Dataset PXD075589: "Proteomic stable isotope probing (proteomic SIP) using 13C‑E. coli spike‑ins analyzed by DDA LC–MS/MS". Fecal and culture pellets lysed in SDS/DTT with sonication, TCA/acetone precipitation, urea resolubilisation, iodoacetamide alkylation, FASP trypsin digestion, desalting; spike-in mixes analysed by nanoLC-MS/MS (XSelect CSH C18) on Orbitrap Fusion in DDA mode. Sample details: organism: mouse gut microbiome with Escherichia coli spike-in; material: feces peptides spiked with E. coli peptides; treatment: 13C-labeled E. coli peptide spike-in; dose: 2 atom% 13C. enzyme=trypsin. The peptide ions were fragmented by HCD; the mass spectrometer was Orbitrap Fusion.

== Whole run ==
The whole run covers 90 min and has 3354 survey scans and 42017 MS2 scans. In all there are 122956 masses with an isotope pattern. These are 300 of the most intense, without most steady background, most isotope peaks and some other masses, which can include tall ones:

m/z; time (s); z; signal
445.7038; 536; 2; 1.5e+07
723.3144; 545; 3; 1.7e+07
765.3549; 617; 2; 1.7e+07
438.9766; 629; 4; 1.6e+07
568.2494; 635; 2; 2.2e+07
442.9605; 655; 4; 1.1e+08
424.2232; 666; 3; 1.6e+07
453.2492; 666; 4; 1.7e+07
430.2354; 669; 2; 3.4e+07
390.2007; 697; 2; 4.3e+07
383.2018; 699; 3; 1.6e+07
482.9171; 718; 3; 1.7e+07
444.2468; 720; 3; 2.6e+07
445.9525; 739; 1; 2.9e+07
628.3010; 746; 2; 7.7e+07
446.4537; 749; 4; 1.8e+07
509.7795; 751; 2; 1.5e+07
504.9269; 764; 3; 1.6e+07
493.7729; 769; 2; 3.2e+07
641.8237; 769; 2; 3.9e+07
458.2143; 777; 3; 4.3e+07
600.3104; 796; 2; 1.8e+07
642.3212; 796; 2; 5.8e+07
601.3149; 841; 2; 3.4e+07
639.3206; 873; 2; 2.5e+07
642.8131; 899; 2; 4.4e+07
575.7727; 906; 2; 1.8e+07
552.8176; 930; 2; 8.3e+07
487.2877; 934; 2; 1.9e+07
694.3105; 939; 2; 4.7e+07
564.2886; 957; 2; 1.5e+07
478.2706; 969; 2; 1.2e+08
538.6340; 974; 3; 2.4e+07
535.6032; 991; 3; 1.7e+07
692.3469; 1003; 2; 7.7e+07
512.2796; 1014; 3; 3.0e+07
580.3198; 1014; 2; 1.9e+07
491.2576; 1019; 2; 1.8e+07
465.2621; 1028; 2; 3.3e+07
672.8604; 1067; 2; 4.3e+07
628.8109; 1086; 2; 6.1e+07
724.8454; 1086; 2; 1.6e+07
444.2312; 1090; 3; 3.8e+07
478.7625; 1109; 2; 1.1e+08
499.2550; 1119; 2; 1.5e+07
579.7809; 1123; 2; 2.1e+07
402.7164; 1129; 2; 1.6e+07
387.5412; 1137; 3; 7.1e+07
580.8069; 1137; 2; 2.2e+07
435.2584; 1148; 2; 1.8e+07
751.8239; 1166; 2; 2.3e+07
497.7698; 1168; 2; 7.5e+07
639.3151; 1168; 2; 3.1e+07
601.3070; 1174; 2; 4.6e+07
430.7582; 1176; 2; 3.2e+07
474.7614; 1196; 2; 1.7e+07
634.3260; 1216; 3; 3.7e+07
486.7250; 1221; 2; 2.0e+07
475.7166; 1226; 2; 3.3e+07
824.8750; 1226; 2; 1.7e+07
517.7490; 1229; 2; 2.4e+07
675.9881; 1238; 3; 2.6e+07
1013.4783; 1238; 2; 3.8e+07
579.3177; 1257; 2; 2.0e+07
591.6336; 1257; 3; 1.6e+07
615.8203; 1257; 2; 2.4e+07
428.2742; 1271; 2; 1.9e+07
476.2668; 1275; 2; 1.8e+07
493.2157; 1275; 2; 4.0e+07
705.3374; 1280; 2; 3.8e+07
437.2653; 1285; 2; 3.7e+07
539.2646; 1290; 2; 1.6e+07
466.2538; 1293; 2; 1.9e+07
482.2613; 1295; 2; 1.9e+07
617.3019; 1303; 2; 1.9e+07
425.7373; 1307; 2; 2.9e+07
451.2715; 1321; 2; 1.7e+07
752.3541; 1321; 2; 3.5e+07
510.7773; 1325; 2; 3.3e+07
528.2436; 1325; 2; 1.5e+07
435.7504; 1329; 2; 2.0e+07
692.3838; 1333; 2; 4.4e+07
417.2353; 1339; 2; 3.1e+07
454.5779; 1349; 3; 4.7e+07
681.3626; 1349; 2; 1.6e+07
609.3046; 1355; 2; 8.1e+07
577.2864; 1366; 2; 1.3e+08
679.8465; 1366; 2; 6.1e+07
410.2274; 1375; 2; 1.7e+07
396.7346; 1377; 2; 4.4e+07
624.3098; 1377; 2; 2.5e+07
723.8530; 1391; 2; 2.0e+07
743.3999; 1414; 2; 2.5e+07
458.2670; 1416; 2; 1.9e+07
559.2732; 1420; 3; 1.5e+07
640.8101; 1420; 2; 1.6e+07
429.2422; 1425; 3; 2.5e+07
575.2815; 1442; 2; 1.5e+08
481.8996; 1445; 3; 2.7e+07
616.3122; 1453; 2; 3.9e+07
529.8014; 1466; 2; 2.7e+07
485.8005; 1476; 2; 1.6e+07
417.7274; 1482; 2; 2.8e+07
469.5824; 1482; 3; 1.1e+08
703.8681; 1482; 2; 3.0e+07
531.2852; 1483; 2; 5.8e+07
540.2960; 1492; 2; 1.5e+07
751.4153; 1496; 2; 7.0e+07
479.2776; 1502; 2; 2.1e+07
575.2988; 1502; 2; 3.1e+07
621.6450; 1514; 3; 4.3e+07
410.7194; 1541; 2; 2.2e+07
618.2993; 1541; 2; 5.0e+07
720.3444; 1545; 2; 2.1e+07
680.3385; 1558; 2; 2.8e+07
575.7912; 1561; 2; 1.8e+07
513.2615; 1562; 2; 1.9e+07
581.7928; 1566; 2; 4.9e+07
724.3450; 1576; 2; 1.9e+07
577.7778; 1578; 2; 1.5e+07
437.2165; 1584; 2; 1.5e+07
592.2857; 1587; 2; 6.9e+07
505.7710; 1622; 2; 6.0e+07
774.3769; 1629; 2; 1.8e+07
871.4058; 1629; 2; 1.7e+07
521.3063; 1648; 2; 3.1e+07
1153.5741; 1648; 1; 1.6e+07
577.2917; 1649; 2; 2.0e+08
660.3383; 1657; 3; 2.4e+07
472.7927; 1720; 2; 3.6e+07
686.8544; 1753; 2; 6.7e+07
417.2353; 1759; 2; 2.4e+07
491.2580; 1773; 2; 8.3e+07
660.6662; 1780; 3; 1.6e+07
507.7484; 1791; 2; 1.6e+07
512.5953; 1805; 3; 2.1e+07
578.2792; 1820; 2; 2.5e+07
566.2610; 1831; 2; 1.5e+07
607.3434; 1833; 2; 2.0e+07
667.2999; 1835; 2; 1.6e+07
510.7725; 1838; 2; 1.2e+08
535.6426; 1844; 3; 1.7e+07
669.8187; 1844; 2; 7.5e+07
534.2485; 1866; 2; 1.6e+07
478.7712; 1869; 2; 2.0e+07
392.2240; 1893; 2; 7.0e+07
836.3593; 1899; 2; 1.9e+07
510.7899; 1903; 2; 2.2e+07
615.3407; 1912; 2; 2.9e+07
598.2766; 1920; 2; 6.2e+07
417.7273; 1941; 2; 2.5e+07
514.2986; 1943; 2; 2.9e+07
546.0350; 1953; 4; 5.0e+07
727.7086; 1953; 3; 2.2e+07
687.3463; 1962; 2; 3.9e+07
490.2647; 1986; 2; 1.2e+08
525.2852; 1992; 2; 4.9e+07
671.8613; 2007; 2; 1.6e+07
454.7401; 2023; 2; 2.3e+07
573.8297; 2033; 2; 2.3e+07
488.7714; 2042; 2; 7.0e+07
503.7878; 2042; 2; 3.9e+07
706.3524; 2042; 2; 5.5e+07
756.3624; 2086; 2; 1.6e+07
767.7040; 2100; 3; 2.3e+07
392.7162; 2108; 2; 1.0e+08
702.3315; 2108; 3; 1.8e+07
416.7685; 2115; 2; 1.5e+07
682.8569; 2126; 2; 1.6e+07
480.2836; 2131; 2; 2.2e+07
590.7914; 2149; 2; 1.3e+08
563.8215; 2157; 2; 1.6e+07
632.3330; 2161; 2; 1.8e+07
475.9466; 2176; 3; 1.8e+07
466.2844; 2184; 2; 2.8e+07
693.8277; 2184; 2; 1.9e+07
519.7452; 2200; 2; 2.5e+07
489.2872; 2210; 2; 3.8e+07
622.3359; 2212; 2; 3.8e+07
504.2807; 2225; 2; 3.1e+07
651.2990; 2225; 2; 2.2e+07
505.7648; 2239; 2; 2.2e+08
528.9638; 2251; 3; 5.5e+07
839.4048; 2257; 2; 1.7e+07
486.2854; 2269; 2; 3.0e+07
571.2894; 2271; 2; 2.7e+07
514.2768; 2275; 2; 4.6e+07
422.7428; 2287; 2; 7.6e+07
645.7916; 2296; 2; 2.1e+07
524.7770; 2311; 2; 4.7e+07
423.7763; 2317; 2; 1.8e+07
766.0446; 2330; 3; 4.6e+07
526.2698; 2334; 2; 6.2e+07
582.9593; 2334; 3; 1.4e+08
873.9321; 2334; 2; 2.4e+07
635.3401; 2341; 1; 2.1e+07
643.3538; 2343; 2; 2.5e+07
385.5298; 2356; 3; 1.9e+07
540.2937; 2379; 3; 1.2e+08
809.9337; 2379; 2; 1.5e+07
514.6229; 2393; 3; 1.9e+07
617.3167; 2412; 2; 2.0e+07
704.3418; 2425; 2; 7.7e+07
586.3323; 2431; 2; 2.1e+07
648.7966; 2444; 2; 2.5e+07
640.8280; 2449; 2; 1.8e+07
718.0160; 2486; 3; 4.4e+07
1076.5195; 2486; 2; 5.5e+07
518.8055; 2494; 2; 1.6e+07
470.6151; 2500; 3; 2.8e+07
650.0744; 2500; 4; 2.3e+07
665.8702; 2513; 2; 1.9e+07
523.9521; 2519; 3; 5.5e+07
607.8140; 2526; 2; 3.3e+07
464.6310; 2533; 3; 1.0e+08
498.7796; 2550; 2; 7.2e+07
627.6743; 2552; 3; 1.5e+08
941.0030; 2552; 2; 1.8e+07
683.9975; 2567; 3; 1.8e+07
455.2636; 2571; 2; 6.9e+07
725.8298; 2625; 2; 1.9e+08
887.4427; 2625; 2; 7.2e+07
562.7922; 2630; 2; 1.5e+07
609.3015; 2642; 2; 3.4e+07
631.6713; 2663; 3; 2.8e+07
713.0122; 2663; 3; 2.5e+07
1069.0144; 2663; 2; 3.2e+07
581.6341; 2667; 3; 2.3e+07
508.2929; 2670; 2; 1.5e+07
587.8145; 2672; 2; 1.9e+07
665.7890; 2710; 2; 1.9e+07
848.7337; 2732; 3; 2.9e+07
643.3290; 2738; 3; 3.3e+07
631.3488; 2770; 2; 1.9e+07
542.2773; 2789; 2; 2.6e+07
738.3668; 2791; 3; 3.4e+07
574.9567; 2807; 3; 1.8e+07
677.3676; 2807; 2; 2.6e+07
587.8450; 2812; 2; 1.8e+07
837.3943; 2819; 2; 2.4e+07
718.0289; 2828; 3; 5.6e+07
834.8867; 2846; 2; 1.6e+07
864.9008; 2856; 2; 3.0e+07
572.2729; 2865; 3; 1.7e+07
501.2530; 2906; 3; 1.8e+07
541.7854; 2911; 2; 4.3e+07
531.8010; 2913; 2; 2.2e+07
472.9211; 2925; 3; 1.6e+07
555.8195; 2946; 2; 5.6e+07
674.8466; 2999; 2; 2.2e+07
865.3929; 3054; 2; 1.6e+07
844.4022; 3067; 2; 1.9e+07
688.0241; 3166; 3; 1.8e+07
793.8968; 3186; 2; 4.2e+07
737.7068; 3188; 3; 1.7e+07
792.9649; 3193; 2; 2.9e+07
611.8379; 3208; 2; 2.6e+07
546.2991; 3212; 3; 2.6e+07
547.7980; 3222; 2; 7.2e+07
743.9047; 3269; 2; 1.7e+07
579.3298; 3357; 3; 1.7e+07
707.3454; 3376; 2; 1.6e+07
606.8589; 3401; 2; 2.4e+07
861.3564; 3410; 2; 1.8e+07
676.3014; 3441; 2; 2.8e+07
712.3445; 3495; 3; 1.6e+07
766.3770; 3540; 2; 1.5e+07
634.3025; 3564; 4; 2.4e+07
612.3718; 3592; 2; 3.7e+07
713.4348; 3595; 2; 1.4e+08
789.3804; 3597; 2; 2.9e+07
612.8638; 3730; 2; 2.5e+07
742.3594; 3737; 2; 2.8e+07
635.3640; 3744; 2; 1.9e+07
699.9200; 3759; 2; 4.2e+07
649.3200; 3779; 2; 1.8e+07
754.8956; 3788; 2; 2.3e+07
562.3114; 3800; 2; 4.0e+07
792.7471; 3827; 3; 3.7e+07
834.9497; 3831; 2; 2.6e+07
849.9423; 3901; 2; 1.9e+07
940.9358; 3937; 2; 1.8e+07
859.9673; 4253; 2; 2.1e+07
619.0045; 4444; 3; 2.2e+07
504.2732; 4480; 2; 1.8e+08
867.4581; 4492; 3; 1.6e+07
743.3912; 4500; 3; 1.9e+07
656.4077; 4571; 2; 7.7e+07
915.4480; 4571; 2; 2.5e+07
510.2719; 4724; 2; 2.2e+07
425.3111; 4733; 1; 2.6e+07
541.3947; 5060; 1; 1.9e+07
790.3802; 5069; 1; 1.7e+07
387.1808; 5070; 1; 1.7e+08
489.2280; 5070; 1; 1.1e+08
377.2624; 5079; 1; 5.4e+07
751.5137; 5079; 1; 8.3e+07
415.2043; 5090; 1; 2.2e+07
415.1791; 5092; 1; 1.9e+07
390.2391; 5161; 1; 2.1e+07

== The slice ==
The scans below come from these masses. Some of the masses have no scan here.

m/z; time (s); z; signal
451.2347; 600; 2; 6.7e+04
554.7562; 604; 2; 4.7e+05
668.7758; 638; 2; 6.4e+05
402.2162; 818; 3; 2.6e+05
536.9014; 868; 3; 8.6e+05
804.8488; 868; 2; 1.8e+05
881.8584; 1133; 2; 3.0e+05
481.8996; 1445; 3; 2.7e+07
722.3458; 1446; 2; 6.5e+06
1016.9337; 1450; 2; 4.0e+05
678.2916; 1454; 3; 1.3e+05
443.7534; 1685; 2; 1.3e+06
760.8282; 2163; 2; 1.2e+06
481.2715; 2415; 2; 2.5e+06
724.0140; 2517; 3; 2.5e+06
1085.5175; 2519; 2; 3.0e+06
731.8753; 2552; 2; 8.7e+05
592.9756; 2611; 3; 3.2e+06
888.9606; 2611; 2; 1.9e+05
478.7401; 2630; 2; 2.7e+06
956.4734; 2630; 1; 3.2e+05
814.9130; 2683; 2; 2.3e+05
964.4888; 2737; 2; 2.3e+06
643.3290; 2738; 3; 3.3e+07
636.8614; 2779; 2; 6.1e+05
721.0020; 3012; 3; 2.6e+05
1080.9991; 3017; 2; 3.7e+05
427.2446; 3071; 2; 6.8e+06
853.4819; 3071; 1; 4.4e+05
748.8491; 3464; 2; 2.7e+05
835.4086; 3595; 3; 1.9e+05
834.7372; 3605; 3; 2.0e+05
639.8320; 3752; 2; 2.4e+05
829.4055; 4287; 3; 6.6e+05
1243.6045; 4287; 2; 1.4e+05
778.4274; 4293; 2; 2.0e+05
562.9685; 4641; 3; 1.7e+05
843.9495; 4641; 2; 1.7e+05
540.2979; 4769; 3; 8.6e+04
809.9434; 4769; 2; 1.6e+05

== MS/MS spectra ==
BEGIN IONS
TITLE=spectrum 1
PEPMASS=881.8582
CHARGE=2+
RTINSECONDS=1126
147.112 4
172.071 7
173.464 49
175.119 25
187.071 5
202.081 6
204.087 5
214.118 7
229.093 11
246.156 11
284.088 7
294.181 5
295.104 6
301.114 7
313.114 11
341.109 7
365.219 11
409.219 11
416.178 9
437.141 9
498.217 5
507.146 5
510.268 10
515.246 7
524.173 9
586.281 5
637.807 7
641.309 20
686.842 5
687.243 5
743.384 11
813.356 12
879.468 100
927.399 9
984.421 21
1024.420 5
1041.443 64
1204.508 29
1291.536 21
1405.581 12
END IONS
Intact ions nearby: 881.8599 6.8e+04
Fragment matches: 175.119 -> y1 +R, 246.156 -> y2 +A, 409.219 -> y3 +Y, 510.268 -> y4 +T, 641.309 -> y5 +M, 813.356 -> y7 +GD, 927.399 -> y8 +N, 984.421 -> y9 +G, 1041.443 -> y10 +G, 1204.508 -> y11 +Y, 1291.536 -> y12 +S, 1405.581 -> y13 +N, 172.071 -> b2 +GN, 229.093 -> b3 +G, 1024.420 -> y10-NH3, 341.109 -> b4-NH3, 187.071 -> int. GE, 202.081 -> int. NS, 301.114 -> int. NGE
Putative peptide: GNGENSYGGNGDMTYAR
Conf.: firm, 99%

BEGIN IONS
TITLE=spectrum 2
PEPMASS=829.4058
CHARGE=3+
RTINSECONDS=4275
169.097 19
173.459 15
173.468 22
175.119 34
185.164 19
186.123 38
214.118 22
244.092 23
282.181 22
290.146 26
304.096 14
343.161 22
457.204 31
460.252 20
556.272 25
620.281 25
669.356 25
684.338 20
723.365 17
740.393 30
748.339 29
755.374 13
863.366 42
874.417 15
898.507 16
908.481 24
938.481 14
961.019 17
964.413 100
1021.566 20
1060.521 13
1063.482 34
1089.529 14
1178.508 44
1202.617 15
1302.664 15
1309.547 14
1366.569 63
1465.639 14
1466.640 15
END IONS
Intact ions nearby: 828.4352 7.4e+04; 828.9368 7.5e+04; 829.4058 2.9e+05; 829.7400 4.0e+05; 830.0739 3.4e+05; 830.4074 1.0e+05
Fragment matches: 175.119 -> y1 +R, 290.146 -> y2 +D, 460.252 -> y4 +GI, 620.281 -> y5 +C(cam), 748.339 -> y6 +Q, 863.366 -> y7 +D, 964.413 -> y8 +T, 1063.482 -> y9 +V, 1178.508 -> y10 +D, 1309.547 -> y11 +M, 1366.569 -> y12 +G, 1465.639 -> y13 +V, 214.118 -> b2 +NV, 457.204 -> b4 +NE, 556.272 -> b5 +V, 669.356 -> b6 +I, 740.393 -> b7 +A, 908.481 -> b9 +PA, 1021.566 -> b10 +L, 723.365 -> b7-NH3, 186.123 -> a2, 169.097 -> int. AP, 244.092 -> int. NE, 282.181 -> int. IAP, 304.096 -> int. GMD, 343.161 -> int. VNE, 1466.640 -> y13+i
Putative peptide: NVNEVIAPALVGMDVTDQC(cam)GIDR
Conf.: firm, 99%

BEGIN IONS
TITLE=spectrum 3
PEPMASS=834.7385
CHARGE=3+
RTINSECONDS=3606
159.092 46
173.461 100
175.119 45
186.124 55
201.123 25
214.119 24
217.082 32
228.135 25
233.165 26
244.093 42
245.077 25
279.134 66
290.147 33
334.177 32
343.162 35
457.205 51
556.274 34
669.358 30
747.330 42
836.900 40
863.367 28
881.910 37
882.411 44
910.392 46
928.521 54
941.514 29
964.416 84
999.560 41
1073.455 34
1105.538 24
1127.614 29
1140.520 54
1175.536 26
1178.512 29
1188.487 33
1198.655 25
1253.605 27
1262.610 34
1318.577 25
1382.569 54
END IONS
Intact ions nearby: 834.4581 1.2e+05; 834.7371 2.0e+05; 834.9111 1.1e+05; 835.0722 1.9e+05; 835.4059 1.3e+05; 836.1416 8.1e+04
Compared with scan 2, the neutral mass is about 16.00 Da heavier. The peaks in common include that scan's b4, b5, b6, y1, y2, y7, y8 and y10. Shifted by that mass: that scan's y12 to 1382.569.
Fragment matches: 175.119 -> y1 +R, 290.147 -> y2 +D, 863.367 -> y7, 964.416 -> y8 +T, 1178.512 -> y10 +DV, 1382.569 -> y12 +GM(ox), 881.910 -> y16²⁺, 214.119 -> b2 +NV, 457.205 -> b4 +NE, 556.274 -> b5 +V, 669.358 -> b6 +I, 1318.577 -> y12-CH4SO, 186.124 -> a2, 343.162 -> int. VNE, 882.411 -> y16²⁺+i
Putative peptide: NVNEVIAPALVGM(ox)DVTDQC(cam)GIDR
Conf.: firm, 99%

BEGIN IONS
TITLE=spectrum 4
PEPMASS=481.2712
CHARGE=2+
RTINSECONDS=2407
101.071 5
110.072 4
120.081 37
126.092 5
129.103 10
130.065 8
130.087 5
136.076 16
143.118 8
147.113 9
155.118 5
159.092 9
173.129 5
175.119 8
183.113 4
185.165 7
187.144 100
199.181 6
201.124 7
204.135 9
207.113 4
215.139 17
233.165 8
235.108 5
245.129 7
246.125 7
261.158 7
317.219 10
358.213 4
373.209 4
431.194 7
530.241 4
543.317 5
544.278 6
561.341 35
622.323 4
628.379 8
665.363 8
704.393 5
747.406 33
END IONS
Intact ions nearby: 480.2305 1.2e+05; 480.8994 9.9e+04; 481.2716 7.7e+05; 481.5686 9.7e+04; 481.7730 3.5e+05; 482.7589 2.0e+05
Fragment matches: 147.113 -> y1 +K, 204.135 -> y2 +G, 317.219 -> y3 +I, 561.341 -> y5 +PF, 747.406 -> y7 +AD, 215.139 -> b2 +TI, 129.103 -> y1-H2O, 130.087 -> y1-NH3, 187.144 -> a2, 245.129 -> int. PF, 358.213 -> int. PFI, 431.194 -> int. ADPF, 120.081 -> imm(F)
Putative peptide: TIADPFIGK
Conf.: firm, 99%

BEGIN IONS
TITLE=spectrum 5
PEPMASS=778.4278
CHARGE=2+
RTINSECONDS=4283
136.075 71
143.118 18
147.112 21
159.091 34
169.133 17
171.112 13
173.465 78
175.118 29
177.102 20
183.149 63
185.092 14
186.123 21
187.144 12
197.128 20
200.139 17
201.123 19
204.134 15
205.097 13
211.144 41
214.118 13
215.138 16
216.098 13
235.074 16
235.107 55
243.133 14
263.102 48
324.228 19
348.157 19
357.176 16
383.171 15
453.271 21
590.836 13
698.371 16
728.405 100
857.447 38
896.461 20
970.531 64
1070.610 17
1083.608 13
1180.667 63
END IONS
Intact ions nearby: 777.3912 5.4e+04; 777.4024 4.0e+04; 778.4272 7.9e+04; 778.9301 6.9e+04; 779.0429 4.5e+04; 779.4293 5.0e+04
Fragment matches: 175.118 -> y1 +R, 728.405 -> y7, 857.447 -> y8 +E, 970.531 -> y9 +L, 1083.608 -> y10 +I, 1180.667 -> y11 +P, 590.836 -> y11²⁺, 263.102 -> b2 +DF, 235.107 -> a2, 324.228 -> int. LPI, 453.271 -> int. PILE
Putative peptide: DFLPILEPAVQTGR
Conf.: firm, 99%

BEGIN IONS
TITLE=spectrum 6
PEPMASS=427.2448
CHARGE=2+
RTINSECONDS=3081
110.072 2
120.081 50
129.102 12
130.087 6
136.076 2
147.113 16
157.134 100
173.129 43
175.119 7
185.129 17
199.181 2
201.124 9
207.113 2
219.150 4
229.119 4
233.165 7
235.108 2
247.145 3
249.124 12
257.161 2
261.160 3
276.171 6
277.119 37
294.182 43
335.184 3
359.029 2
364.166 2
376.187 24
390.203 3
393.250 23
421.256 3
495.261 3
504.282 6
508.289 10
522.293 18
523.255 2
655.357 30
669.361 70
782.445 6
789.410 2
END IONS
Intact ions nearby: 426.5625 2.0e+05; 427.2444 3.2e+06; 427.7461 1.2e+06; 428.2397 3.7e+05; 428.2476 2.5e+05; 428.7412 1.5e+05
Fragment matches: 147.113 -> y1 +K, 294.182 -> y2 +F, 393.250 -> y3 +V, 522.293 -> y4 +E, 669.361 -> y5 +F, 335.184 -> y5²⁺, 782.445 -> y6 +L, 185.129 -> b2 +AL, 129.102 -> y1-H2O, 130.087 -> y1-NH3, 276.171 -> y2-H2O, 504.282 -> y4-H2O, 157.134 -> a2, 201.124 -> int. EV-CO, 219.150 -> int. VF-CO, 229.119 -> int. EV, 233.165 -> int. LF-CO, 247.145 -> int. VF, 249.124 -> int. FE-CO, 261.160 -> int. LF, 277.119 -> int. FE, 376.187 -> int. FEV, 390.203 -> int. LFE, 523.255 -> int. FEVF, 120.081 -> imm(F)
Putative peptide: ALFEVFK
Conf.: firm, 99%

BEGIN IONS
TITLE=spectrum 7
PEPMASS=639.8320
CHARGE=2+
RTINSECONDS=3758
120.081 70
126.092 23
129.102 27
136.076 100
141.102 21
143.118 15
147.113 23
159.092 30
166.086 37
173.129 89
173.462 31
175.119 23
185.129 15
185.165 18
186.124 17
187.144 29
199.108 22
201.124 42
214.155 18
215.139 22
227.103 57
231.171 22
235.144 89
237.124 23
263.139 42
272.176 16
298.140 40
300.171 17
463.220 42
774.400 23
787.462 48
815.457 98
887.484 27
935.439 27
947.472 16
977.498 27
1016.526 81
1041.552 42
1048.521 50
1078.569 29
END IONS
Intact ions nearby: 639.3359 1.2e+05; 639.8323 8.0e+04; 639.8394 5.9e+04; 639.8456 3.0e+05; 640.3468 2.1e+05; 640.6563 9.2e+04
Fragment matches: 175.119 -> y1 +R, 887.484 -> y7, 1016.526 -> y8 +E, 263.139 -> b2 +VY, 235.144 -> a2, 136.076 -> imm(Y)
Putative peptide: VYEELDLIER
Conf.: good, 90%

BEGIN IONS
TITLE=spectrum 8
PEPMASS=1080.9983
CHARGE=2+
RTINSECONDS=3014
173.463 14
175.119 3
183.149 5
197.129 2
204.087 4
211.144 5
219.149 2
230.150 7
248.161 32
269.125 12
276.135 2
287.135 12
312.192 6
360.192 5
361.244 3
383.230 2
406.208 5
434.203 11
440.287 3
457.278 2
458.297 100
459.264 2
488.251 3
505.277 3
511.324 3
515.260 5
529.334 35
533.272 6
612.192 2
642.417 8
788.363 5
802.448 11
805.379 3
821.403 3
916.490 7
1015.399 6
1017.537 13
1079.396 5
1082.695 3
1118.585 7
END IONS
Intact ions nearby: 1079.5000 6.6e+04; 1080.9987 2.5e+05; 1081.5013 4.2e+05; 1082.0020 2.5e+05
Fragment matches: 248.161 -> y2 +TK, 361.244 -> y3 +I, 458.297 -> y4 +P, 529.334 -> y5 +A, 642.417 -> y6 +L, 802.448 -> y7 +C(cam), 916.490 -> y8 +N, 1017.537 -> y9 +T, 1118.585 -> y10 +T, 287.135 -> b3 +GTQ, 434.203 -> b4 +F, 533.272 -> b5 +V, 805.379 -> b8 +SNA, 230.150 -> y2-H2O, 440.287 -> y4-H2O, 511.324 -> y5-H2O, 269.125 -> b3-H2O, 515.260 -> b5-H2O, 788.363 -> b8-NH3, 406.208 -> a4, 505.277 -> a5, 183.149 -> int. PI-CO, 211.144 -> int. PI, 276.135 -> int. QF, 312.192 -> int. PIT, 383.230 -> int. APIT
Putative peptide: GTQFVSNASC(triox)TTNC(cam)LAPITK
Conf.: good, 85%
Runners-up: none of these (speculative, 15%)

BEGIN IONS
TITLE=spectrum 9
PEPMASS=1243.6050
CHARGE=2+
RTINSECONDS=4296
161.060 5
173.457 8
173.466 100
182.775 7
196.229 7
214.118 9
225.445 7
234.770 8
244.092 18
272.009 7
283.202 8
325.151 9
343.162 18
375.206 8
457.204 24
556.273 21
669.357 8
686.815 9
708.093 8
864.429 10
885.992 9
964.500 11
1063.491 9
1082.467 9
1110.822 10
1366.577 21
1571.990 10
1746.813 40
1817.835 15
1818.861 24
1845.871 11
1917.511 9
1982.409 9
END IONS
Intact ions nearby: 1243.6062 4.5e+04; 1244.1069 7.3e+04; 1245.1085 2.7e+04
The same neutral mass as scan 2, at another charge and at about the same time. Shared peaks include scan 2's b2, b4, b5, b6, y9 and y12.
Fragment matches: 1063.491 -> y9, 1366.577 -> y12 +GMD, 1746.813 -> y16, 1817.835 -> y17 +A, 214.118 -> b2 +NV, 457.204 -> b4 +NE, 556.273 -> b5 +V, 669.357 -> b6 +I, 325.151 -> int. VNE-H2O, 343.162 -> int. VNE
Putative peptide: NVNEVIAPALVGMDVTDQC(cam)GIDR
Conf.: good, 90%

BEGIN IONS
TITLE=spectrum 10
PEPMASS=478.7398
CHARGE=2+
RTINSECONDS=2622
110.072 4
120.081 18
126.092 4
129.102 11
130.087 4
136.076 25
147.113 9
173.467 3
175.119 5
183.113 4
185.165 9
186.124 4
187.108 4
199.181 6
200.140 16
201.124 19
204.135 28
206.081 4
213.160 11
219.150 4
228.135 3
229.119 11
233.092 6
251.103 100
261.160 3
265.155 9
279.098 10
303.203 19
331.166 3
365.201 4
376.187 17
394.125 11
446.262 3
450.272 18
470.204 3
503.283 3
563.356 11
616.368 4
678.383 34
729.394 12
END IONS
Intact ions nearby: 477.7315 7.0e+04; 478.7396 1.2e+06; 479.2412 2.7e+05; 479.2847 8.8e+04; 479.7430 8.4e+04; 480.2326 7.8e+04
Fragment matches: 147.113 -> y1 +K, 204.135 -> y2 +G, 303.203 -> y3 +V, 450.272 -> y4 +F, 563.356 -> y5 +I, 678.383 -> y6 +D, 279.098 -> b2 +DY, 394.125 -> b3 +D, 129.102 -> y1-H2O, 130.087 -> y1-NH3, 186.124 -> y2-H2O, 187.108 -> y2-NH3, 251.103 -> a2, 201.124 -> int. DI-CO, 229.119 -> int. DI, 261.160 -> int. IF, 376.187 -> int. DIF, 120.081 -> imm(F), 136.076 -> imm(Y)
Putative peptide: DYDIFVGK
Conf.: firm, 99%

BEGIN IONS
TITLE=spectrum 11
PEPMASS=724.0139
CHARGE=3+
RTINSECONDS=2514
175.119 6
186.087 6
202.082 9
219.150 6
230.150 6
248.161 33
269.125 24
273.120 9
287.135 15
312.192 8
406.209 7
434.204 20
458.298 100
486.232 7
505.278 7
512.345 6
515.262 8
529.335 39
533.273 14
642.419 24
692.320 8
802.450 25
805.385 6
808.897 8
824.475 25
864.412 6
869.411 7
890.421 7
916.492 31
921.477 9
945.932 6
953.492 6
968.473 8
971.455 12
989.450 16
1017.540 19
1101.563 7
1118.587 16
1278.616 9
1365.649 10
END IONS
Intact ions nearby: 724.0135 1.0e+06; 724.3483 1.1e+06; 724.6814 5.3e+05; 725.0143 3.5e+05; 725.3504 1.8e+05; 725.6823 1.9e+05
Relative to scan 8, this peptide measures about 9.04 Da heavier. Recurring here: that scan's y2, y4, y5, y6, y7, y8, y9 and y10.
Fragment matches: 248.161 -> y2 +TK, 458.298 -> y4 +PI, 529.335 -> y5 +A, 642.419 -> y6 +L, 802.450 -> y7 +C(cam), 916.492 -> y8 +N, 1017.540 -> y9 +T, 1118.587 -> y10 +T, 1278.616 -> y11 +C(cam), 1365.649 -> y12 +S, 287.135 -> b3 +GTQ, 434.204 -> b4 +F, 533.273 -> b5 +V, 805.385 -> b8 +SNA, 230.150 -> y2-H2O, 1101.563 -> y10-NH3, 269.125 -> b3-H2O, 515.262 -> b5-H2O, 406.209 -> a4, 505.278 -> a5, 186.087 -> int. NA, 202.082 -> int. SN, 273.120 -> int. SNA, 312.192 -> int. PIT
Putative peptide: GTQFVSNASC(cam)TTNC(cam)LAPITK
Conf.: firm, 99%

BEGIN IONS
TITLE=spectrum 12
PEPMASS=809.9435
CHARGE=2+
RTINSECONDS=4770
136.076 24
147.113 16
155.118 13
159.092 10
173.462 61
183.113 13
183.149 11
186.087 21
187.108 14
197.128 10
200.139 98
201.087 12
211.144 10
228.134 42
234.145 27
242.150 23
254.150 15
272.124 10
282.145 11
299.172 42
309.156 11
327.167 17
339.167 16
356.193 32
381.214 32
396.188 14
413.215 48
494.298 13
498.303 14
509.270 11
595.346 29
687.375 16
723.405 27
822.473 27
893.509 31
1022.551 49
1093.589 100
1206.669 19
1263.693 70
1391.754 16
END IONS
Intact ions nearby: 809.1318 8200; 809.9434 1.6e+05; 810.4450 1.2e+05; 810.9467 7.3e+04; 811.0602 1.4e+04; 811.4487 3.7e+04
Fragment matches: 147.113 -> y1 +K, 234.145 -> y2 +S, 381.214 -> y3 +F, 494.298 -> y4 +L, 595.346 -> y5 +T, 723.405 -> y6 +Q, 822.473 -> y7 +V, 893.509 -> y8 +A, 1022.551 -> y9 +E, 1093.589 -> y10 +A, 1206.669 -> y11 +I, 1263.693 -> y12 +G, 1391.754 -> y13 +Q, 228.134 -> b2 +NL, 356.193 -> b3 +Q, 413.215 -> b4 +G, 687.375 -> y13-H2O²⁺, 339.167 -> b3-NH3, 396.188 -> b4-NH3, 509.270 -> b5-NH3, 200.139 -> a2, 186.087 -> int. QG, 201.087 -> int. AE, 242.150 -> int. LQ, 272.124 -> int. AEA, 299.172 -> int. LQG
Putative peptide: NLQGIAEAVQTLFSK
Conf.: firm, 99%

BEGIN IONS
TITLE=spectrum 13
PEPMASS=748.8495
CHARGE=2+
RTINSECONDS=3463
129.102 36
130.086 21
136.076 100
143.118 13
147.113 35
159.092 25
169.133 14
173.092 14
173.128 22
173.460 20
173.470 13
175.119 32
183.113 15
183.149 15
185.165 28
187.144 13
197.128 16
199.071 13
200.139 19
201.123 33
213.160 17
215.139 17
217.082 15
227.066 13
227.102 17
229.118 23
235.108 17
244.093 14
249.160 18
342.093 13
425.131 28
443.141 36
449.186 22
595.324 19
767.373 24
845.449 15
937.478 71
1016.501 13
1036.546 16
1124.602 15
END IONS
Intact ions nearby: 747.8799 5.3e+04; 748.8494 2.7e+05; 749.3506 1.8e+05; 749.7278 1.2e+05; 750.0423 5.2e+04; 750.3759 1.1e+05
Fragment matches: 147.113 -> y1 +K, 595.324 -> y4 +WYV, 767.373 -> y6 +GD, 937.478 -> y8 +GL, 1036.546 -> y9 +V, 129.102 -> y1-H2O, 130.086 -> y1-NH3, 227.066 -> b2-H2O, 342.093 -> b3-H2O, 443.141 -> b4-H2O, 217.082 -> a2, 173.128 -> int. TV-CO, 183.113 -> int. TV-H2O, 201.123 -> int. TV, 136.076 -> imm(Y), 159.092 -> imm(W)
Putative peptide: EDDTVGLGDWYVK
Conf.: good, 90%

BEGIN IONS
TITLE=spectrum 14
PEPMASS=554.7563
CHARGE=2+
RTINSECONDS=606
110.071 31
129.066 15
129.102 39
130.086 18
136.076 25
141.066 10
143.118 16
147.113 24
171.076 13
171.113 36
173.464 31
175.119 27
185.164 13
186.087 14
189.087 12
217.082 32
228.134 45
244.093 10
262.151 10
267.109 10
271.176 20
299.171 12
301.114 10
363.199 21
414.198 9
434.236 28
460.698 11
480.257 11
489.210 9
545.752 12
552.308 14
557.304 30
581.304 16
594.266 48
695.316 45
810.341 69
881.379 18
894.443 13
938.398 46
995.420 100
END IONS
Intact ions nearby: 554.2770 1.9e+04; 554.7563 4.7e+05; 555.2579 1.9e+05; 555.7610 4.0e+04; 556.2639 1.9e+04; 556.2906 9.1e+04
Fragment matches: 175.119 -> y1 +R, 262.151 -> y2 +S, 363.199 -> y3 +T, 434.236 -> y4 +A, 594.266 -> y5 +C(cam), 695.316 -> y6 +T, 810.341 -> y7 +D, 881.379 -> y8 +A, 938.398 -> y9 +G, 995.420 -> y10 +G, 171.113 -> b2 +LG, 228.134 -> b3 +G, 299.171 -> b4 +A, 414.198 -> b5 +D, 460.698 -> y9-H2O²⁺, 489.210 -> y10-H2O²⁺, 143.118 -> a2, 271.176 -> a4, 545.752 -> precursor-H2O²⁺, 129.066 -> int. GA, 171.076 -> int. TS-H2O, 186.087 -> int. GGA, 189.087 -> int. TS, 217.082 -> int. DT, 244.093 -> int. GAD, 301.114 -> int. GGAD
Putative peptide: LGGADTC(cam)ATSR
Conf.: firm, 99%

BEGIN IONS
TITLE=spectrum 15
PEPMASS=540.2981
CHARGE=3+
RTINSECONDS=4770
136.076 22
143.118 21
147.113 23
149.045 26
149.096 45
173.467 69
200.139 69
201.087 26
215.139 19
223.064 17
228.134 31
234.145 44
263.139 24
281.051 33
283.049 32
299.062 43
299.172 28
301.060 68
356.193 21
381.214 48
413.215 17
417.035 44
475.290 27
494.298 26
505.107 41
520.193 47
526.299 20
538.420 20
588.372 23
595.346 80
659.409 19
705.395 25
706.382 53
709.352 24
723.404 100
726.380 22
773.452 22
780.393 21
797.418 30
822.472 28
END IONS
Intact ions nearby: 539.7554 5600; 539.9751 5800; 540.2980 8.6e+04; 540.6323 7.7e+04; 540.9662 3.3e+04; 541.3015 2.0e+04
Same neutral mass as scan 12, at another charge and at about the same time. Shared peaks include scan 12's b4, y1, y2, y3, y4, y5, y6 and y7.
Fragment matches: 147.113 -> y1 +K, 234.145 -> y2 +S, 381.214 -> y3 +F, 494.298 -> y4 +L, 595.346 -> y5 +T, 723.404 -> y6 +Q, 822.472 -> y7 +V, 228.134 -> b2 +NL, 356.193 -> b3 +Q, 413.215 -> b4 +G, 526.299 -> b5 +I, 726.380 -> b7 +AE, 797.418 -> b8 +A, 705.395 -> y6-H2O, 706.382 -> y6-NH3, 709.352 -> b7-NH3, 780.393 -> b8-NH3, 200.139 -> a2, 201.087 -> int. AE, 215.139 -> int. TL, 299.172 -> int. LQG
Putative peptide: NLQGIAEAVQTLFSK
Conf.: firm, 99%

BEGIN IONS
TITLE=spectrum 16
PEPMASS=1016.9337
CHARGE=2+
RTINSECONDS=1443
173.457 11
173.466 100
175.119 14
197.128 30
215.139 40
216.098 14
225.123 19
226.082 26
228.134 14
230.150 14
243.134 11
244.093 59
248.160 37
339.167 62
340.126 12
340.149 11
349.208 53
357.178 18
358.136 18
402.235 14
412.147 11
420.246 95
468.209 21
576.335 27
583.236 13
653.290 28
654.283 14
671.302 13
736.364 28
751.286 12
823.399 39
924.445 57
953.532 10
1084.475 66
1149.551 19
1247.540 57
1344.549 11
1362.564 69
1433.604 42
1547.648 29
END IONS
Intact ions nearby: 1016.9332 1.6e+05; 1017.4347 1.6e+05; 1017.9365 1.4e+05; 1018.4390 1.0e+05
Fragment matches: 248.160 -> y2 +TK, 349.208 -> y3 +T, 420.246 -> y4 +A, 576.335 -> y6 +GV, 736.364 -> y7 +C(cam), 823.399 -> y8 +S, 924.445 -> y9 +T, 1084.475 -> y10 +C(cam), 1247.540 -> y11 +Y, 1362.564 -> y12 +D, 1433.604 -> y13 +A, 1547.648 -> y14 +N, 243.134 -> b2 +EL, 357.178 -> b3 +N, 671.302 -> b6 +ENA, 230.150 -> y2-H2O, 402.235 -> y4-H2O, 1344.549 -> y12-H2O, 225.123 -> b2-H2O, 339.167 -> b3-H2O, 340.149 -> b3-NH3, 468.209 -> b4-H2O, 583.236 -> b5-NH3, 653.290 -> b6-H2O, 215.139 -> a2, 216.098 -> int. NE-CO, 226.082 -> int. NE-H2O, 228.134 -> int. LN, 244.093 -> int. NE, 340.126 -> int. NEN-H2O, 358.136 -> int. NEN
Putative peptide: ELNENADYC(cam)TSC(cam)GVATTK
Conf.: firm, 99%

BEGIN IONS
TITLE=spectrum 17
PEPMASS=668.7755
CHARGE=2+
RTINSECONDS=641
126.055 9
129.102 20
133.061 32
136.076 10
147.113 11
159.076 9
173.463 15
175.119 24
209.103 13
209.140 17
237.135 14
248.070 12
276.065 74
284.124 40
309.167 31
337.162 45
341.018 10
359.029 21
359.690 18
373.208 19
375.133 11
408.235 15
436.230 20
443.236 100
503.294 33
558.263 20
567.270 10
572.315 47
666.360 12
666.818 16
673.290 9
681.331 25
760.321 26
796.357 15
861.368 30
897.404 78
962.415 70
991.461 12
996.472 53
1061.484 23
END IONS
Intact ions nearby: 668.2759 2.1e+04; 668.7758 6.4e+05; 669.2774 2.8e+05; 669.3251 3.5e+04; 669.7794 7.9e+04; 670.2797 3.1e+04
Fragment matches: 175.119 -> y1 +R, 443.236 -> y4 +PNG, 558.263 -> y5 +D, 673.290 -> y6 +D, 760.321 -> y7 +S, 861.368 -> y8 +T, 962.415 -> y9 +T, 1061.484 -> y10 +V, 276.065 -> b2 +DC(cam), 375.133 -> b3 +V, 248.070 -> a2
Putative peptide: DC(cam)VTTSDDPNGR
Conf.: firm, 99%

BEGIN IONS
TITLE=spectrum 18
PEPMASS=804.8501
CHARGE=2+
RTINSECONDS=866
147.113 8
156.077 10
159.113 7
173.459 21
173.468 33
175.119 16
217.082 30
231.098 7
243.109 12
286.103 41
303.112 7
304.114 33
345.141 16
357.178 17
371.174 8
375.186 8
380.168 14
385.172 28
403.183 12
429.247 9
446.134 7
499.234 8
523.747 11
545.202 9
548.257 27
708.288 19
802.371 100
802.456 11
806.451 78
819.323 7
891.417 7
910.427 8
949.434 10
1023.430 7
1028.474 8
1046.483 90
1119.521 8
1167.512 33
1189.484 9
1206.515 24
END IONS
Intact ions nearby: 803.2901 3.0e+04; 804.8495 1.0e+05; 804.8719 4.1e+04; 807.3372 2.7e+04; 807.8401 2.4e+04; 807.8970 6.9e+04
Fragment matches: 156.077 -> y1 +H, 243.109 -> y2 +S, 380.168 -> y3 +H, 548.257 -> y5 +PA, 708.288 -> y6 +C(cam), 949.434 -> y8 +LQ, 1046.483 -> y9 +P, 523.747 -> y9²⁺, 1206.515 -> y10 +C(cam), 217.082 -> b2 +TD, 304.114 -> b3 +S, 403.183 -> b4 +V, 819.323 -> y7-NH3, 1028.474 -> y9-H2O, 1189.484 -> y10-NH3, 286.103 -> b3-H2O, 385.172 -> b4-H2O, 545.202 -> b5-H2O, 375.186 -> a4, 371.174 -> int. C(cam)PL, 499.234 -> int. C(cam)PLQ
Putative peptide: TDSVC(cam)PLQC(cam)PAHSH
Conf.: firm, 99%

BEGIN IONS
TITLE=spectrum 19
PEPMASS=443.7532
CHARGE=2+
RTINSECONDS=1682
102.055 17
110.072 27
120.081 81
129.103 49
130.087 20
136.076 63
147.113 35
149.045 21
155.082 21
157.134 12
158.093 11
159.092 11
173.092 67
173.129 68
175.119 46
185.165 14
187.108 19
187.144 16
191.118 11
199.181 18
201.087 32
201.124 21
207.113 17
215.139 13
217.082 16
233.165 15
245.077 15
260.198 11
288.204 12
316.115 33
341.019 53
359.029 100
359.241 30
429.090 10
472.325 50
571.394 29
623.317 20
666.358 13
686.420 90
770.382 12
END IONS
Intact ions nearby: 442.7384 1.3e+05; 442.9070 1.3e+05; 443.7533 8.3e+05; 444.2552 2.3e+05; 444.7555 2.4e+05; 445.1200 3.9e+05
Fragment matches: 175.119 -> y1 +R, 288.204 -> y2 +I, 359.241 -> y3 +A, 472.325 -> y4 +L, 571.394 -> y5 +V, 686.420 -> y6 +D, 201.087 -> b2 +AE, 316.115 -> b3 +D, 158.093 -> y1-NH3, 173.092 -> a2, 102.055 -> imm(E)
Putative peptide: AEDVLAIR
Conf.: firm, 99%

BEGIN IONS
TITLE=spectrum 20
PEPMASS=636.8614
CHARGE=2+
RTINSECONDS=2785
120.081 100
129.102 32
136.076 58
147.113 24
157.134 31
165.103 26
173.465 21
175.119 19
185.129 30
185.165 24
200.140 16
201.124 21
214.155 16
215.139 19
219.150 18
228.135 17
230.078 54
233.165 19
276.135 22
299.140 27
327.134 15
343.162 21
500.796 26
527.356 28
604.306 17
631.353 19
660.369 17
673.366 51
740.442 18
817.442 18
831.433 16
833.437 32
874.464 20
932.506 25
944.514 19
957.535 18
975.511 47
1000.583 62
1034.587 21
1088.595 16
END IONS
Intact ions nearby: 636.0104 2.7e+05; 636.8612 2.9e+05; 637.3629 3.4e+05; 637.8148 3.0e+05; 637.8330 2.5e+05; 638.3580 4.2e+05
Fragment matches: 147.113 -> y1 +K, 660.369 -> y6, 874.464 -> y8 +DV, 975.511 -> y9 +T, 1088.595 -> y10 +I, 185.129 -> b2 +AL, 129.102 -> y1-H2O, 157.134 -> a2
Putative peptide: ALITDVSQLANK
Conf.: good, 90%

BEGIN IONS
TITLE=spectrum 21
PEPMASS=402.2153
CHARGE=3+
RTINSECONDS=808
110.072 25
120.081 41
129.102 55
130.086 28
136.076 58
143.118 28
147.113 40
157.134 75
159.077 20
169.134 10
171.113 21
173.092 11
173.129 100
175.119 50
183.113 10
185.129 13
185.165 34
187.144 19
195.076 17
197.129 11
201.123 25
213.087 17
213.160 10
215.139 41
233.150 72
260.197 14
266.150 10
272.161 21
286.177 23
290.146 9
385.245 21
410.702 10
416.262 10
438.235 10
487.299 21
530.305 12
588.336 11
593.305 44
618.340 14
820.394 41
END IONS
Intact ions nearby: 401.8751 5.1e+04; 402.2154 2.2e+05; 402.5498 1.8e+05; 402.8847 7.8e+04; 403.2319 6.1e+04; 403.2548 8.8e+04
Fragment matches: 147.113 -> y1 +K, 438.235 -> y4 +GAY, 820.394 -> y8, 410.702 -> y8²⁺, 185.129 -> b2 +AI, 272.161 -> b3 +S, 385.245 -> b4 +I, 129.102 -> y1-H2O, 130.086 -> y1-NH3, 157.134 -> a2, 110.072 -> imm(H), 136.076 -> imm(Y)
Putative peptide: AISIGTSHGAYK
Conf.: fair, 75%
Runners-up: none of these (speculative, 25%)

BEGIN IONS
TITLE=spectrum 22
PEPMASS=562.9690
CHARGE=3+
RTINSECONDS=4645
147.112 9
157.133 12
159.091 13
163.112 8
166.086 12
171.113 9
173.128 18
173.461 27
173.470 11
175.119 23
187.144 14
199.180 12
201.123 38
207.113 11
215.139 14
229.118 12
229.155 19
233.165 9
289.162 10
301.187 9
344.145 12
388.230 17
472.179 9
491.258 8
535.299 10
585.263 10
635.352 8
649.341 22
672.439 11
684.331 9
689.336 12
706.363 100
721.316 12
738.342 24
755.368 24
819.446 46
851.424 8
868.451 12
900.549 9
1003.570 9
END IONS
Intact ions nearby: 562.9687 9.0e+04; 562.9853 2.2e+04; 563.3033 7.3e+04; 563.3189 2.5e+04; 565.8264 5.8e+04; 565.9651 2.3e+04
Fragment matches: 175.119 -> y1 +R, 289.162 -> y2 +N, 388.230 -> y3 +V, 535.299 -> y4 +F, 649.341 -> y5 +N, 706.363 -> y6 +G, 819.446 -> y7 +L, 1003.570 -> y9 +AI, 472.179 -> b4, 585.263 -> b5 +L, 684.331 -> b6 +V, 755.368 -> b7 +A, 868.451 -> b8 +I, 689.336 -> y6-NH3, 738.342 -> b7-NH3, 851.424 -> b8-NH3, 171.113 -> int. VA
Putative peptide: NNNELVAILGNFVNR
Conf.: firm, 99%

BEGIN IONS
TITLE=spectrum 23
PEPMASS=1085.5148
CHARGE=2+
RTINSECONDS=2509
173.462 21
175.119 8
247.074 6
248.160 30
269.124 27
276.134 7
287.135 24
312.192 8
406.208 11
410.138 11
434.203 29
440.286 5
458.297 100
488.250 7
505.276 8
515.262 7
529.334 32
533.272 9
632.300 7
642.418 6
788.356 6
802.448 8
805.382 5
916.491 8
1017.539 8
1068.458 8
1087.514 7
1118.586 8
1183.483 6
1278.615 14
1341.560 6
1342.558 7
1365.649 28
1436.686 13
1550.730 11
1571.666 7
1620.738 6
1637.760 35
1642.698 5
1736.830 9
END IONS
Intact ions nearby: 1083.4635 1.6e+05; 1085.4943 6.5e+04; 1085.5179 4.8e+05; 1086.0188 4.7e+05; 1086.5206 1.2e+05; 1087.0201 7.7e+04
The same neutral mass as scan 11, at another charge and at about the same time. Shared peaks include scan 11's y5, y6, y7, y8, y9, y10, y11 and y12.
Fragment matches: 248.160 -> y2 +TK, 458.297 -> y4 +PI, 529.334 -> y5 +A, 642.418 -> y6 +L, 802.448 -> y7 +C(cam), 916.491 -> y8 +N, 1017.539 -> y9 +T, 1118.586 -> y10 +T, 1278.615 -> y11 +C(cam), 1365.649 -> y12 +S, 1436.686 -> y13 +A, 1550.730 -> y14 +N, 1637.760 -> y15 +S, 1736.830 -> y16 +V, 287.135 -> b3 +GTQ, 434.203 -> b4 +F, 533.272 -> b5 +V, 805.382 -> b8 +SNA, 440.286 -> y4-H2O, 1620.738 -> y15-NH3, 269.124 -> b3-H2O, 515.262 -> b5-H2O, 788.356 -> b8-NH3, 406.208 -> a4, 505.276 -> a5, 276.134 -> int. QF, 312.192 -> int. PIT
Putative peptide: GTQFVSNASC(cam)TTNC(cam)LAPITK
Conf.: firm, 99%

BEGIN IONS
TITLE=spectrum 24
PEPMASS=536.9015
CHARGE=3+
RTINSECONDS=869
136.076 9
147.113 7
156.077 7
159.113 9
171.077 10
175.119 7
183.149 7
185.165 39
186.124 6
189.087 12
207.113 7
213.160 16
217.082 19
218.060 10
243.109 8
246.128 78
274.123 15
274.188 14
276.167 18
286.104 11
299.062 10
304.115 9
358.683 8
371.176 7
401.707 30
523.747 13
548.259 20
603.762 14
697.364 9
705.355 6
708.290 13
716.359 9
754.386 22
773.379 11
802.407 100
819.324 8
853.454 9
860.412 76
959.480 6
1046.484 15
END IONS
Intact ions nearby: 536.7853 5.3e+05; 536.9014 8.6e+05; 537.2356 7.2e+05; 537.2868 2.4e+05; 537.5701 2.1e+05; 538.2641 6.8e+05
The same neutral mass as scan 18, in a different charge state and at about the same time. The peaks in common include scan 18's b2, b3, y1, y2, y5, y6, y9 and y9²⁺.
Fragment matches: 156.077 -> y1 +H, 243.109 -> y2 +S, 548.259 -> y5 +PAH, 708.290 -> y6 +C(cam), 1046.484 -> y9 +PLQ, 523.747 -> y9²⁺, 603.762 -> y10²⁺ +C(cam), 217.082 -> b2 +TD, 304.115 -> b3 +S, 819.324 -> y7-NH3, 286.104 -> b3-H2O, 189.087 -> a2, 371.176 -> int. C(cam)PL
Putative peptide: TDSVC(cam)PLQC(cam)PAHSH
Conf.: firm, 99%

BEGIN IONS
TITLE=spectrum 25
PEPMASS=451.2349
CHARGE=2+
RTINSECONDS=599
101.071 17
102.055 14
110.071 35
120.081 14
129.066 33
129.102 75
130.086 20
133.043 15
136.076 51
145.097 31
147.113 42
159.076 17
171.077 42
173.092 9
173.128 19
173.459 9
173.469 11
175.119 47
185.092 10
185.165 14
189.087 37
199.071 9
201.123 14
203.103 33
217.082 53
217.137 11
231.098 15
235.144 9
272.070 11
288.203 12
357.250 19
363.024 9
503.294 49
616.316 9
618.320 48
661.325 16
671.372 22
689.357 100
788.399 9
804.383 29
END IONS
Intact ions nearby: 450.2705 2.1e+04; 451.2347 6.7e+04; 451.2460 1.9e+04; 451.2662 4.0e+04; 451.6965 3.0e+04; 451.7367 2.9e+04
Fragment matches: 147.113 -> y1 +K, 357.250 -> y3 +PL, 671.372 -> y6 +ENA, 231.098 -> b2 +TE, 129.102 -> y1-H2O, 130.086 -> y1-NH3, 203.103 -> a2, 102.055 -> imm(E)
Putative peptide: TEENAPLK
Conf.: speculative, 25%
Runners-up: none of these (fair, 75%)

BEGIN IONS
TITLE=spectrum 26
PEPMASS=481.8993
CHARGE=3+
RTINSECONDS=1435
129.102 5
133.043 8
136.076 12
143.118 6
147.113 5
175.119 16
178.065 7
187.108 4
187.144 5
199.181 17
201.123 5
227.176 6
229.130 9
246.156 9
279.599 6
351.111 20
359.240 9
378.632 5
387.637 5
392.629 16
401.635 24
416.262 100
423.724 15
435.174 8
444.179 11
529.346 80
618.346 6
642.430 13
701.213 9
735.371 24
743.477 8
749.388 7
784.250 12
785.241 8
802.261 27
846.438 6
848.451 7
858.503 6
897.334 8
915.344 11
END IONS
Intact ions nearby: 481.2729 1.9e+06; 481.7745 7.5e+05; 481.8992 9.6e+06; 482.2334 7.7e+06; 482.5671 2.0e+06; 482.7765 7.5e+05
Fragment matches: 175.119 -> y1 +R, 246.156 -> y2 +A, 359.240 -> y3 +I, 416.262 -> y4 +G, 529.346 -> y5 +L, 642.430 -> y6 +I, 743.477 -> y7 +T, 858.503 -> y8 +D, 701.213 -> b5, 351.111 -> b5²⁺, 802.261 -> b6 +T, 401.635 -> b6²⁺, 915.344 -> b7 +I, 229.130 -> y2-NH3, 784.250 -> b6-H2O, 785.241 -> b6-NH3, 392.629 -> b6-H2O²⁺, 897.334 -> b7-H2O, 133.043 -> a1, 199.181 -> int. IL-CO, 227.176 -> int. IL
Putative peptide: C(cam)C(cam)QHDTILGIAR
Conf.: firm, 99%

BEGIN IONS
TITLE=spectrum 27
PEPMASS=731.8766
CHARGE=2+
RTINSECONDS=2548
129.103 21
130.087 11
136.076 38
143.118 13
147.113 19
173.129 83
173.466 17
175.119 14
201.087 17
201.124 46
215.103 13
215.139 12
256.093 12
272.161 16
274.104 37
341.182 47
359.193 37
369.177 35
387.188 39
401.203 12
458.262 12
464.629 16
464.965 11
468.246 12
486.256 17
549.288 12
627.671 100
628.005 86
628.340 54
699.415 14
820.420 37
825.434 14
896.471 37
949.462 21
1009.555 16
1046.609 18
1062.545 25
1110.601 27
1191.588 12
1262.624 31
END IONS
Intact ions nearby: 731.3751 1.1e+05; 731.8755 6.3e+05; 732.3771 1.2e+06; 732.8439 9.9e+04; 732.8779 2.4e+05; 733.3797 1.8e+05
Fragment matches: 147.113 -> y1 +K, 820.420 -> y7, 949.462 -> y8 +E, 1062.545 -> y9 +L, 1191.588 -> y10 +E, 1262.624 -> y11 +A, 201.124 -> b2 +TV, 272.161 -> b3 +A, 401.203 -> b4 +E, 129.103 -> y1-H2O, 130.087 -> y1-NH3, 173.129 -> a2, 136.076 -> imm(Y)
Putative peptide: TVAELEGPNEYLK
Conf.: firm, 99%

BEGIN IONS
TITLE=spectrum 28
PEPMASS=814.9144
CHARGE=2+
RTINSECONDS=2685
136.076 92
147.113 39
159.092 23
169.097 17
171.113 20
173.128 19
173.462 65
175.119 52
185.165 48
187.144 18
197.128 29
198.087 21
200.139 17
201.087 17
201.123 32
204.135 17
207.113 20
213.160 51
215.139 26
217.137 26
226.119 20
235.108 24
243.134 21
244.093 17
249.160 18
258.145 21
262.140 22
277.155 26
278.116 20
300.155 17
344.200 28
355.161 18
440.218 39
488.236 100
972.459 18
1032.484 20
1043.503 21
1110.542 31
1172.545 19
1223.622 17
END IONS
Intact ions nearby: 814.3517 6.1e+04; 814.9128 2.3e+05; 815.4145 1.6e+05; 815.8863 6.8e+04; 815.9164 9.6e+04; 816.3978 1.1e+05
Fragment matches: 147.113 -> y1 +K, 262.140 -> y2 +D, 488.236 -> y4 +PE, 972.459 -> y9, 1043.503 -> y10 +A, 1172.545 -> y11 +E, 213.160 -> b2 +VI, 344.200 -> b3 +M, 185.165 -> a2
Putative peptide: VIMIEAGANEIPEDK
Conf.: firm, 99%

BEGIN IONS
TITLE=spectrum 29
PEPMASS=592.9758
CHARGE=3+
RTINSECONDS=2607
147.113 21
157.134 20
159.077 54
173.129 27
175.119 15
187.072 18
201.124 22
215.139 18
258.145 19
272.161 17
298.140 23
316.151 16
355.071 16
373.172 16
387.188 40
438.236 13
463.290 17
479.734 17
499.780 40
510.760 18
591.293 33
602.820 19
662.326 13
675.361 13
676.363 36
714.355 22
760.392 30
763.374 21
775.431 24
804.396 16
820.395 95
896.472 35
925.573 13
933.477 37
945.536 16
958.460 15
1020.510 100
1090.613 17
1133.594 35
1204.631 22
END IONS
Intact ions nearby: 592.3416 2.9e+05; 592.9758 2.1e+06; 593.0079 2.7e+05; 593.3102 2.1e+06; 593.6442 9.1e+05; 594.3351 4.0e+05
Fragment matches: 147.113 -> y1 +K, 438.236 -> y4 +GAY, 662.326 -> y6 +SH, 763.374 -> y7 +T, 820.395 -> y8 +G, 933.477 -> y9 +I, 1020.510 -> y10 +S, 510.760 -> y10²⁺, 1133.594 -> y11 +I, 1204.631 -> y12 +A, 602.820 -> y12²⁺, 760.392 -> y15²⁺ +DSL, 159.077 -> b2 +TG, 258.145 -> b3 +V, 373.172 -> b4 +D, 173.129 -> int. SL-CO, 201.124 -> int. SL, 272.161 -> int. SLA, 298.140 -> int. DSL-H2O, 316.151 -> int. DSL, 387.188 -> int. DSLA
Putative peptide: TGVDSLAISIGTSHGAYK
Conf.: firm, 99%

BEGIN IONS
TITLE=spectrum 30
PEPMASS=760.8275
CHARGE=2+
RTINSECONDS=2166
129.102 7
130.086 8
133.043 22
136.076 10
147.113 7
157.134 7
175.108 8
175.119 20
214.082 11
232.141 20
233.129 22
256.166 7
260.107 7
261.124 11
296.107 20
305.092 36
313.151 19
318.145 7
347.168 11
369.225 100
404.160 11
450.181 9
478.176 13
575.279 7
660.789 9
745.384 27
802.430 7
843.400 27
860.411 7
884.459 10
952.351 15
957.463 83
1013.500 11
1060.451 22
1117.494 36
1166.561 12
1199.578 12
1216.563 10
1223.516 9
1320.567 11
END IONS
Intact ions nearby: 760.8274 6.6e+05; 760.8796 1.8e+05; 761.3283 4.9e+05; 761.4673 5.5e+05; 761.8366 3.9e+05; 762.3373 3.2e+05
Fragment matches: 175.119 -> y1 +R, 232.141 -> y2 +G, 347.168 -> y3 +D, 575.279 -> y5 +LD, 745.384 -> y7 +GL, 860.411 -> y8 +D, 957.463 -> y9 +P, 1117.494 -> y10 +C(cam), 1216.563 -> y11 +V, 305.092 -> b3 +SGC(cam), 404.160 -> b4 +V, 260.107 -> int. C(cam)V, 133.043 -> imm(C(cam))
Putative peptide: SGC(cam)VC(cam)PDGLLDDGR
Conf.: firm, 99%

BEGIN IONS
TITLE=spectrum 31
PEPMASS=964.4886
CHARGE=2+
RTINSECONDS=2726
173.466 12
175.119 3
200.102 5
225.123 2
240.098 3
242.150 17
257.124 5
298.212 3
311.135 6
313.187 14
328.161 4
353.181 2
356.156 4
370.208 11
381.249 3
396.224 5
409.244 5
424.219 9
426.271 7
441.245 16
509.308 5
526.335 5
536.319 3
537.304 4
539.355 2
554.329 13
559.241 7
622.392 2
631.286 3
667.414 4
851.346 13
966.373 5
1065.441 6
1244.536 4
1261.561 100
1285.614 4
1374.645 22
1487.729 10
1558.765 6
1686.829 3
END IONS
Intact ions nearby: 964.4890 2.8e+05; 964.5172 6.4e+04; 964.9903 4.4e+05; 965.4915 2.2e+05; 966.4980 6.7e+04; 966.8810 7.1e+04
Fragment matches: 175.119 -> y1 +R, 559.241 -> y4 +HC(cam)S, 851.346 -> y6 +YE, 966.373 -> y7 +D, 1065.441 -> y8 +V, 1261.561 -> y10 +PV, 631.286 -> y10²⁺, 1374.645 -> y11 +L, 1487.729 -> y12 +L, 1558.765 -> y13 +A, 1686.829 -> y14 +Q, 242.150 -> b2 +LQ, 370.208 -> b3 +Q, 441.245 -> b4 +A, 554.329 -> b5 +L, 667.414 -> b6 +L, 1244.536 -> y10-NH3, 225.123 -> b2-NH3, 353.181 -> b3-NH3, 424.219 -> b4-NH3, 536.319 -> b5-H2O, 537.304 -> b5-NH3, 526.335 -> a5, 200.102 -> int. QA, 257.124 -> int. QQ, 298.212 -> int. ALL, 313.187 -> int. QAL, 328.161 -> int. QQA, 426.271 -> int. QALL
Putative peptide: LQQALLPVVDYEHC(cam)SR
Conf.: firm, 99%

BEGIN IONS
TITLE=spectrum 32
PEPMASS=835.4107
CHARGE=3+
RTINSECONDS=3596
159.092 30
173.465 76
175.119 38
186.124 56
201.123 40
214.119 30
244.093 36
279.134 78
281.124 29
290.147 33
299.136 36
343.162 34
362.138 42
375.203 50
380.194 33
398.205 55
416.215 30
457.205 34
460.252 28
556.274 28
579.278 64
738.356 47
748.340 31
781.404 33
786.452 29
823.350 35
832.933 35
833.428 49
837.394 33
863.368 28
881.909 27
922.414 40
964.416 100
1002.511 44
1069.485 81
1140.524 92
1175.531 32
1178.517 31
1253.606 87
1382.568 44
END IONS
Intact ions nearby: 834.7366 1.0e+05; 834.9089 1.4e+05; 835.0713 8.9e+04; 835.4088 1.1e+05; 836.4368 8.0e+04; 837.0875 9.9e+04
Fragment matches: 175.119 -> y1 +R, 290.147 -> y2 +D, 460.252 -> y4 +GI, 748.340 -> y6 +QC(cam), 863.368 -> y7 +D, 964.416 -> y8 +T, 1178.517 -> y10 +DV, 1382.568 -> y12 +GM(ox), 881.909 -> y16²⁺, 214.119 -> b2 +NV, 457.205 -> b4 +NE, 556.274 -> b5 +V, 186.124 -> a2, 343.162 -> int. VNE, 362.138 -> int. M(ox)DV
Putative peptide: NVNEVIAPALVGM(ox)DVTDQC(cam)GIDR with an M+2 precursor
Conf.: good, 90%

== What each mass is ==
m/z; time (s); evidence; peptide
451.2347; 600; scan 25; TEENAPLK (only a guess)
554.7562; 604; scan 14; LGGADTC(cam)ATSR
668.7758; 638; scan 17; DC(cam)VTTSDDPNGR
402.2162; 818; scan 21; AISIGTSHGAYK (uncertain)
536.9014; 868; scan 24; TDSVC(cam)PLQC(cam)PAHSH
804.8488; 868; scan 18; TDSVC(cam)PLQC(cam)PAHSH
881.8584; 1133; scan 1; GNGENSYGGNGDMTYAR
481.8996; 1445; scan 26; C(cam)C(cam)QHDTILGIAR
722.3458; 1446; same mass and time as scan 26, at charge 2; C(cam)C(cam)QHDTILGIAR
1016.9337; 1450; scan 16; ELNENADYC(cam)TSC(cam)GVATTK
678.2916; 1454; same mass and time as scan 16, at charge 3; ELNENADYC(cam)TSC(cam)GVATTK
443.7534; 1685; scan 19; AEDVLAIR
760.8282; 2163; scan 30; SGC(cam)VC(cam)PDGLLDDGR
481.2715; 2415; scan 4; TIADPFIGK
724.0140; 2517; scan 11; GTQFVSNASC(cam)TTNC(cam)LAPITK
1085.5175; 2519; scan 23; GTQFVSNASC(cam)TTNC(cam)LAPITK
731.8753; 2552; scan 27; TVAELEGPNEYLK
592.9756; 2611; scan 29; TGVDSLAISIGTSHGAYK
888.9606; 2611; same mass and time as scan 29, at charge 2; TGVDSLAISIGTSHGAYK
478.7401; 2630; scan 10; DYDIFVGK
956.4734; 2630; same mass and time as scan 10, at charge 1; DYDIFVGK
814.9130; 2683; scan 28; VIMIEAGANEIPEDK
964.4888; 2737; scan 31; LQQALLPVVDYEHC(cam)SR
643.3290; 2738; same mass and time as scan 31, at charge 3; LQQALLPVVDYEHC(cam)SR
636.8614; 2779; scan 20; ALITDVSQLANK
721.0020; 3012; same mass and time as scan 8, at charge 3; GTQFVSNASC(triox)TTNC(cam)LAPITK
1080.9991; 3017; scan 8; GTQFVSNASC(triox)TTNC(cam)LAPITK
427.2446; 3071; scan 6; ALFEVFK
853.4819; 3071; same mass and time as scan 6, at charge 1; ALFEVFK
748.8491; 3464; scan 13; EDDTVGLGDWYVK
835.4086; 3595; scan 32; NVNEVIAPALVGM(ox)DVTDQC(cam)GIDR with an M+2 precursor
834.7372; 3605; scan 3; NVNEVIAPALVGM(ox)DVTDQC(cam)GIDR
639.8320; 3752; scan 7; VYEELDLIER
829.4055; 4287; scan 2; NVNEVIAPALVGMDVTDQC(cam)GIDR
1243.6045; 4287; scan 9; NVNEVIAPALVGMDVTDQC(cam)GIDR
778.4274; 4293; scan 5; DFLPILEPAVQTGR
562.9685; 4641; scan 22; NNNELVAILGNFVNR
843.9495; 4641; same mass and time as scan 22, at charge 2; NNNELVAILGNFVNR
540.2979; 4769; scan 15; NLQGIAEAVQTLFSK
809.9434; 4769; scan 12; NLQGIAEAVQTLFSK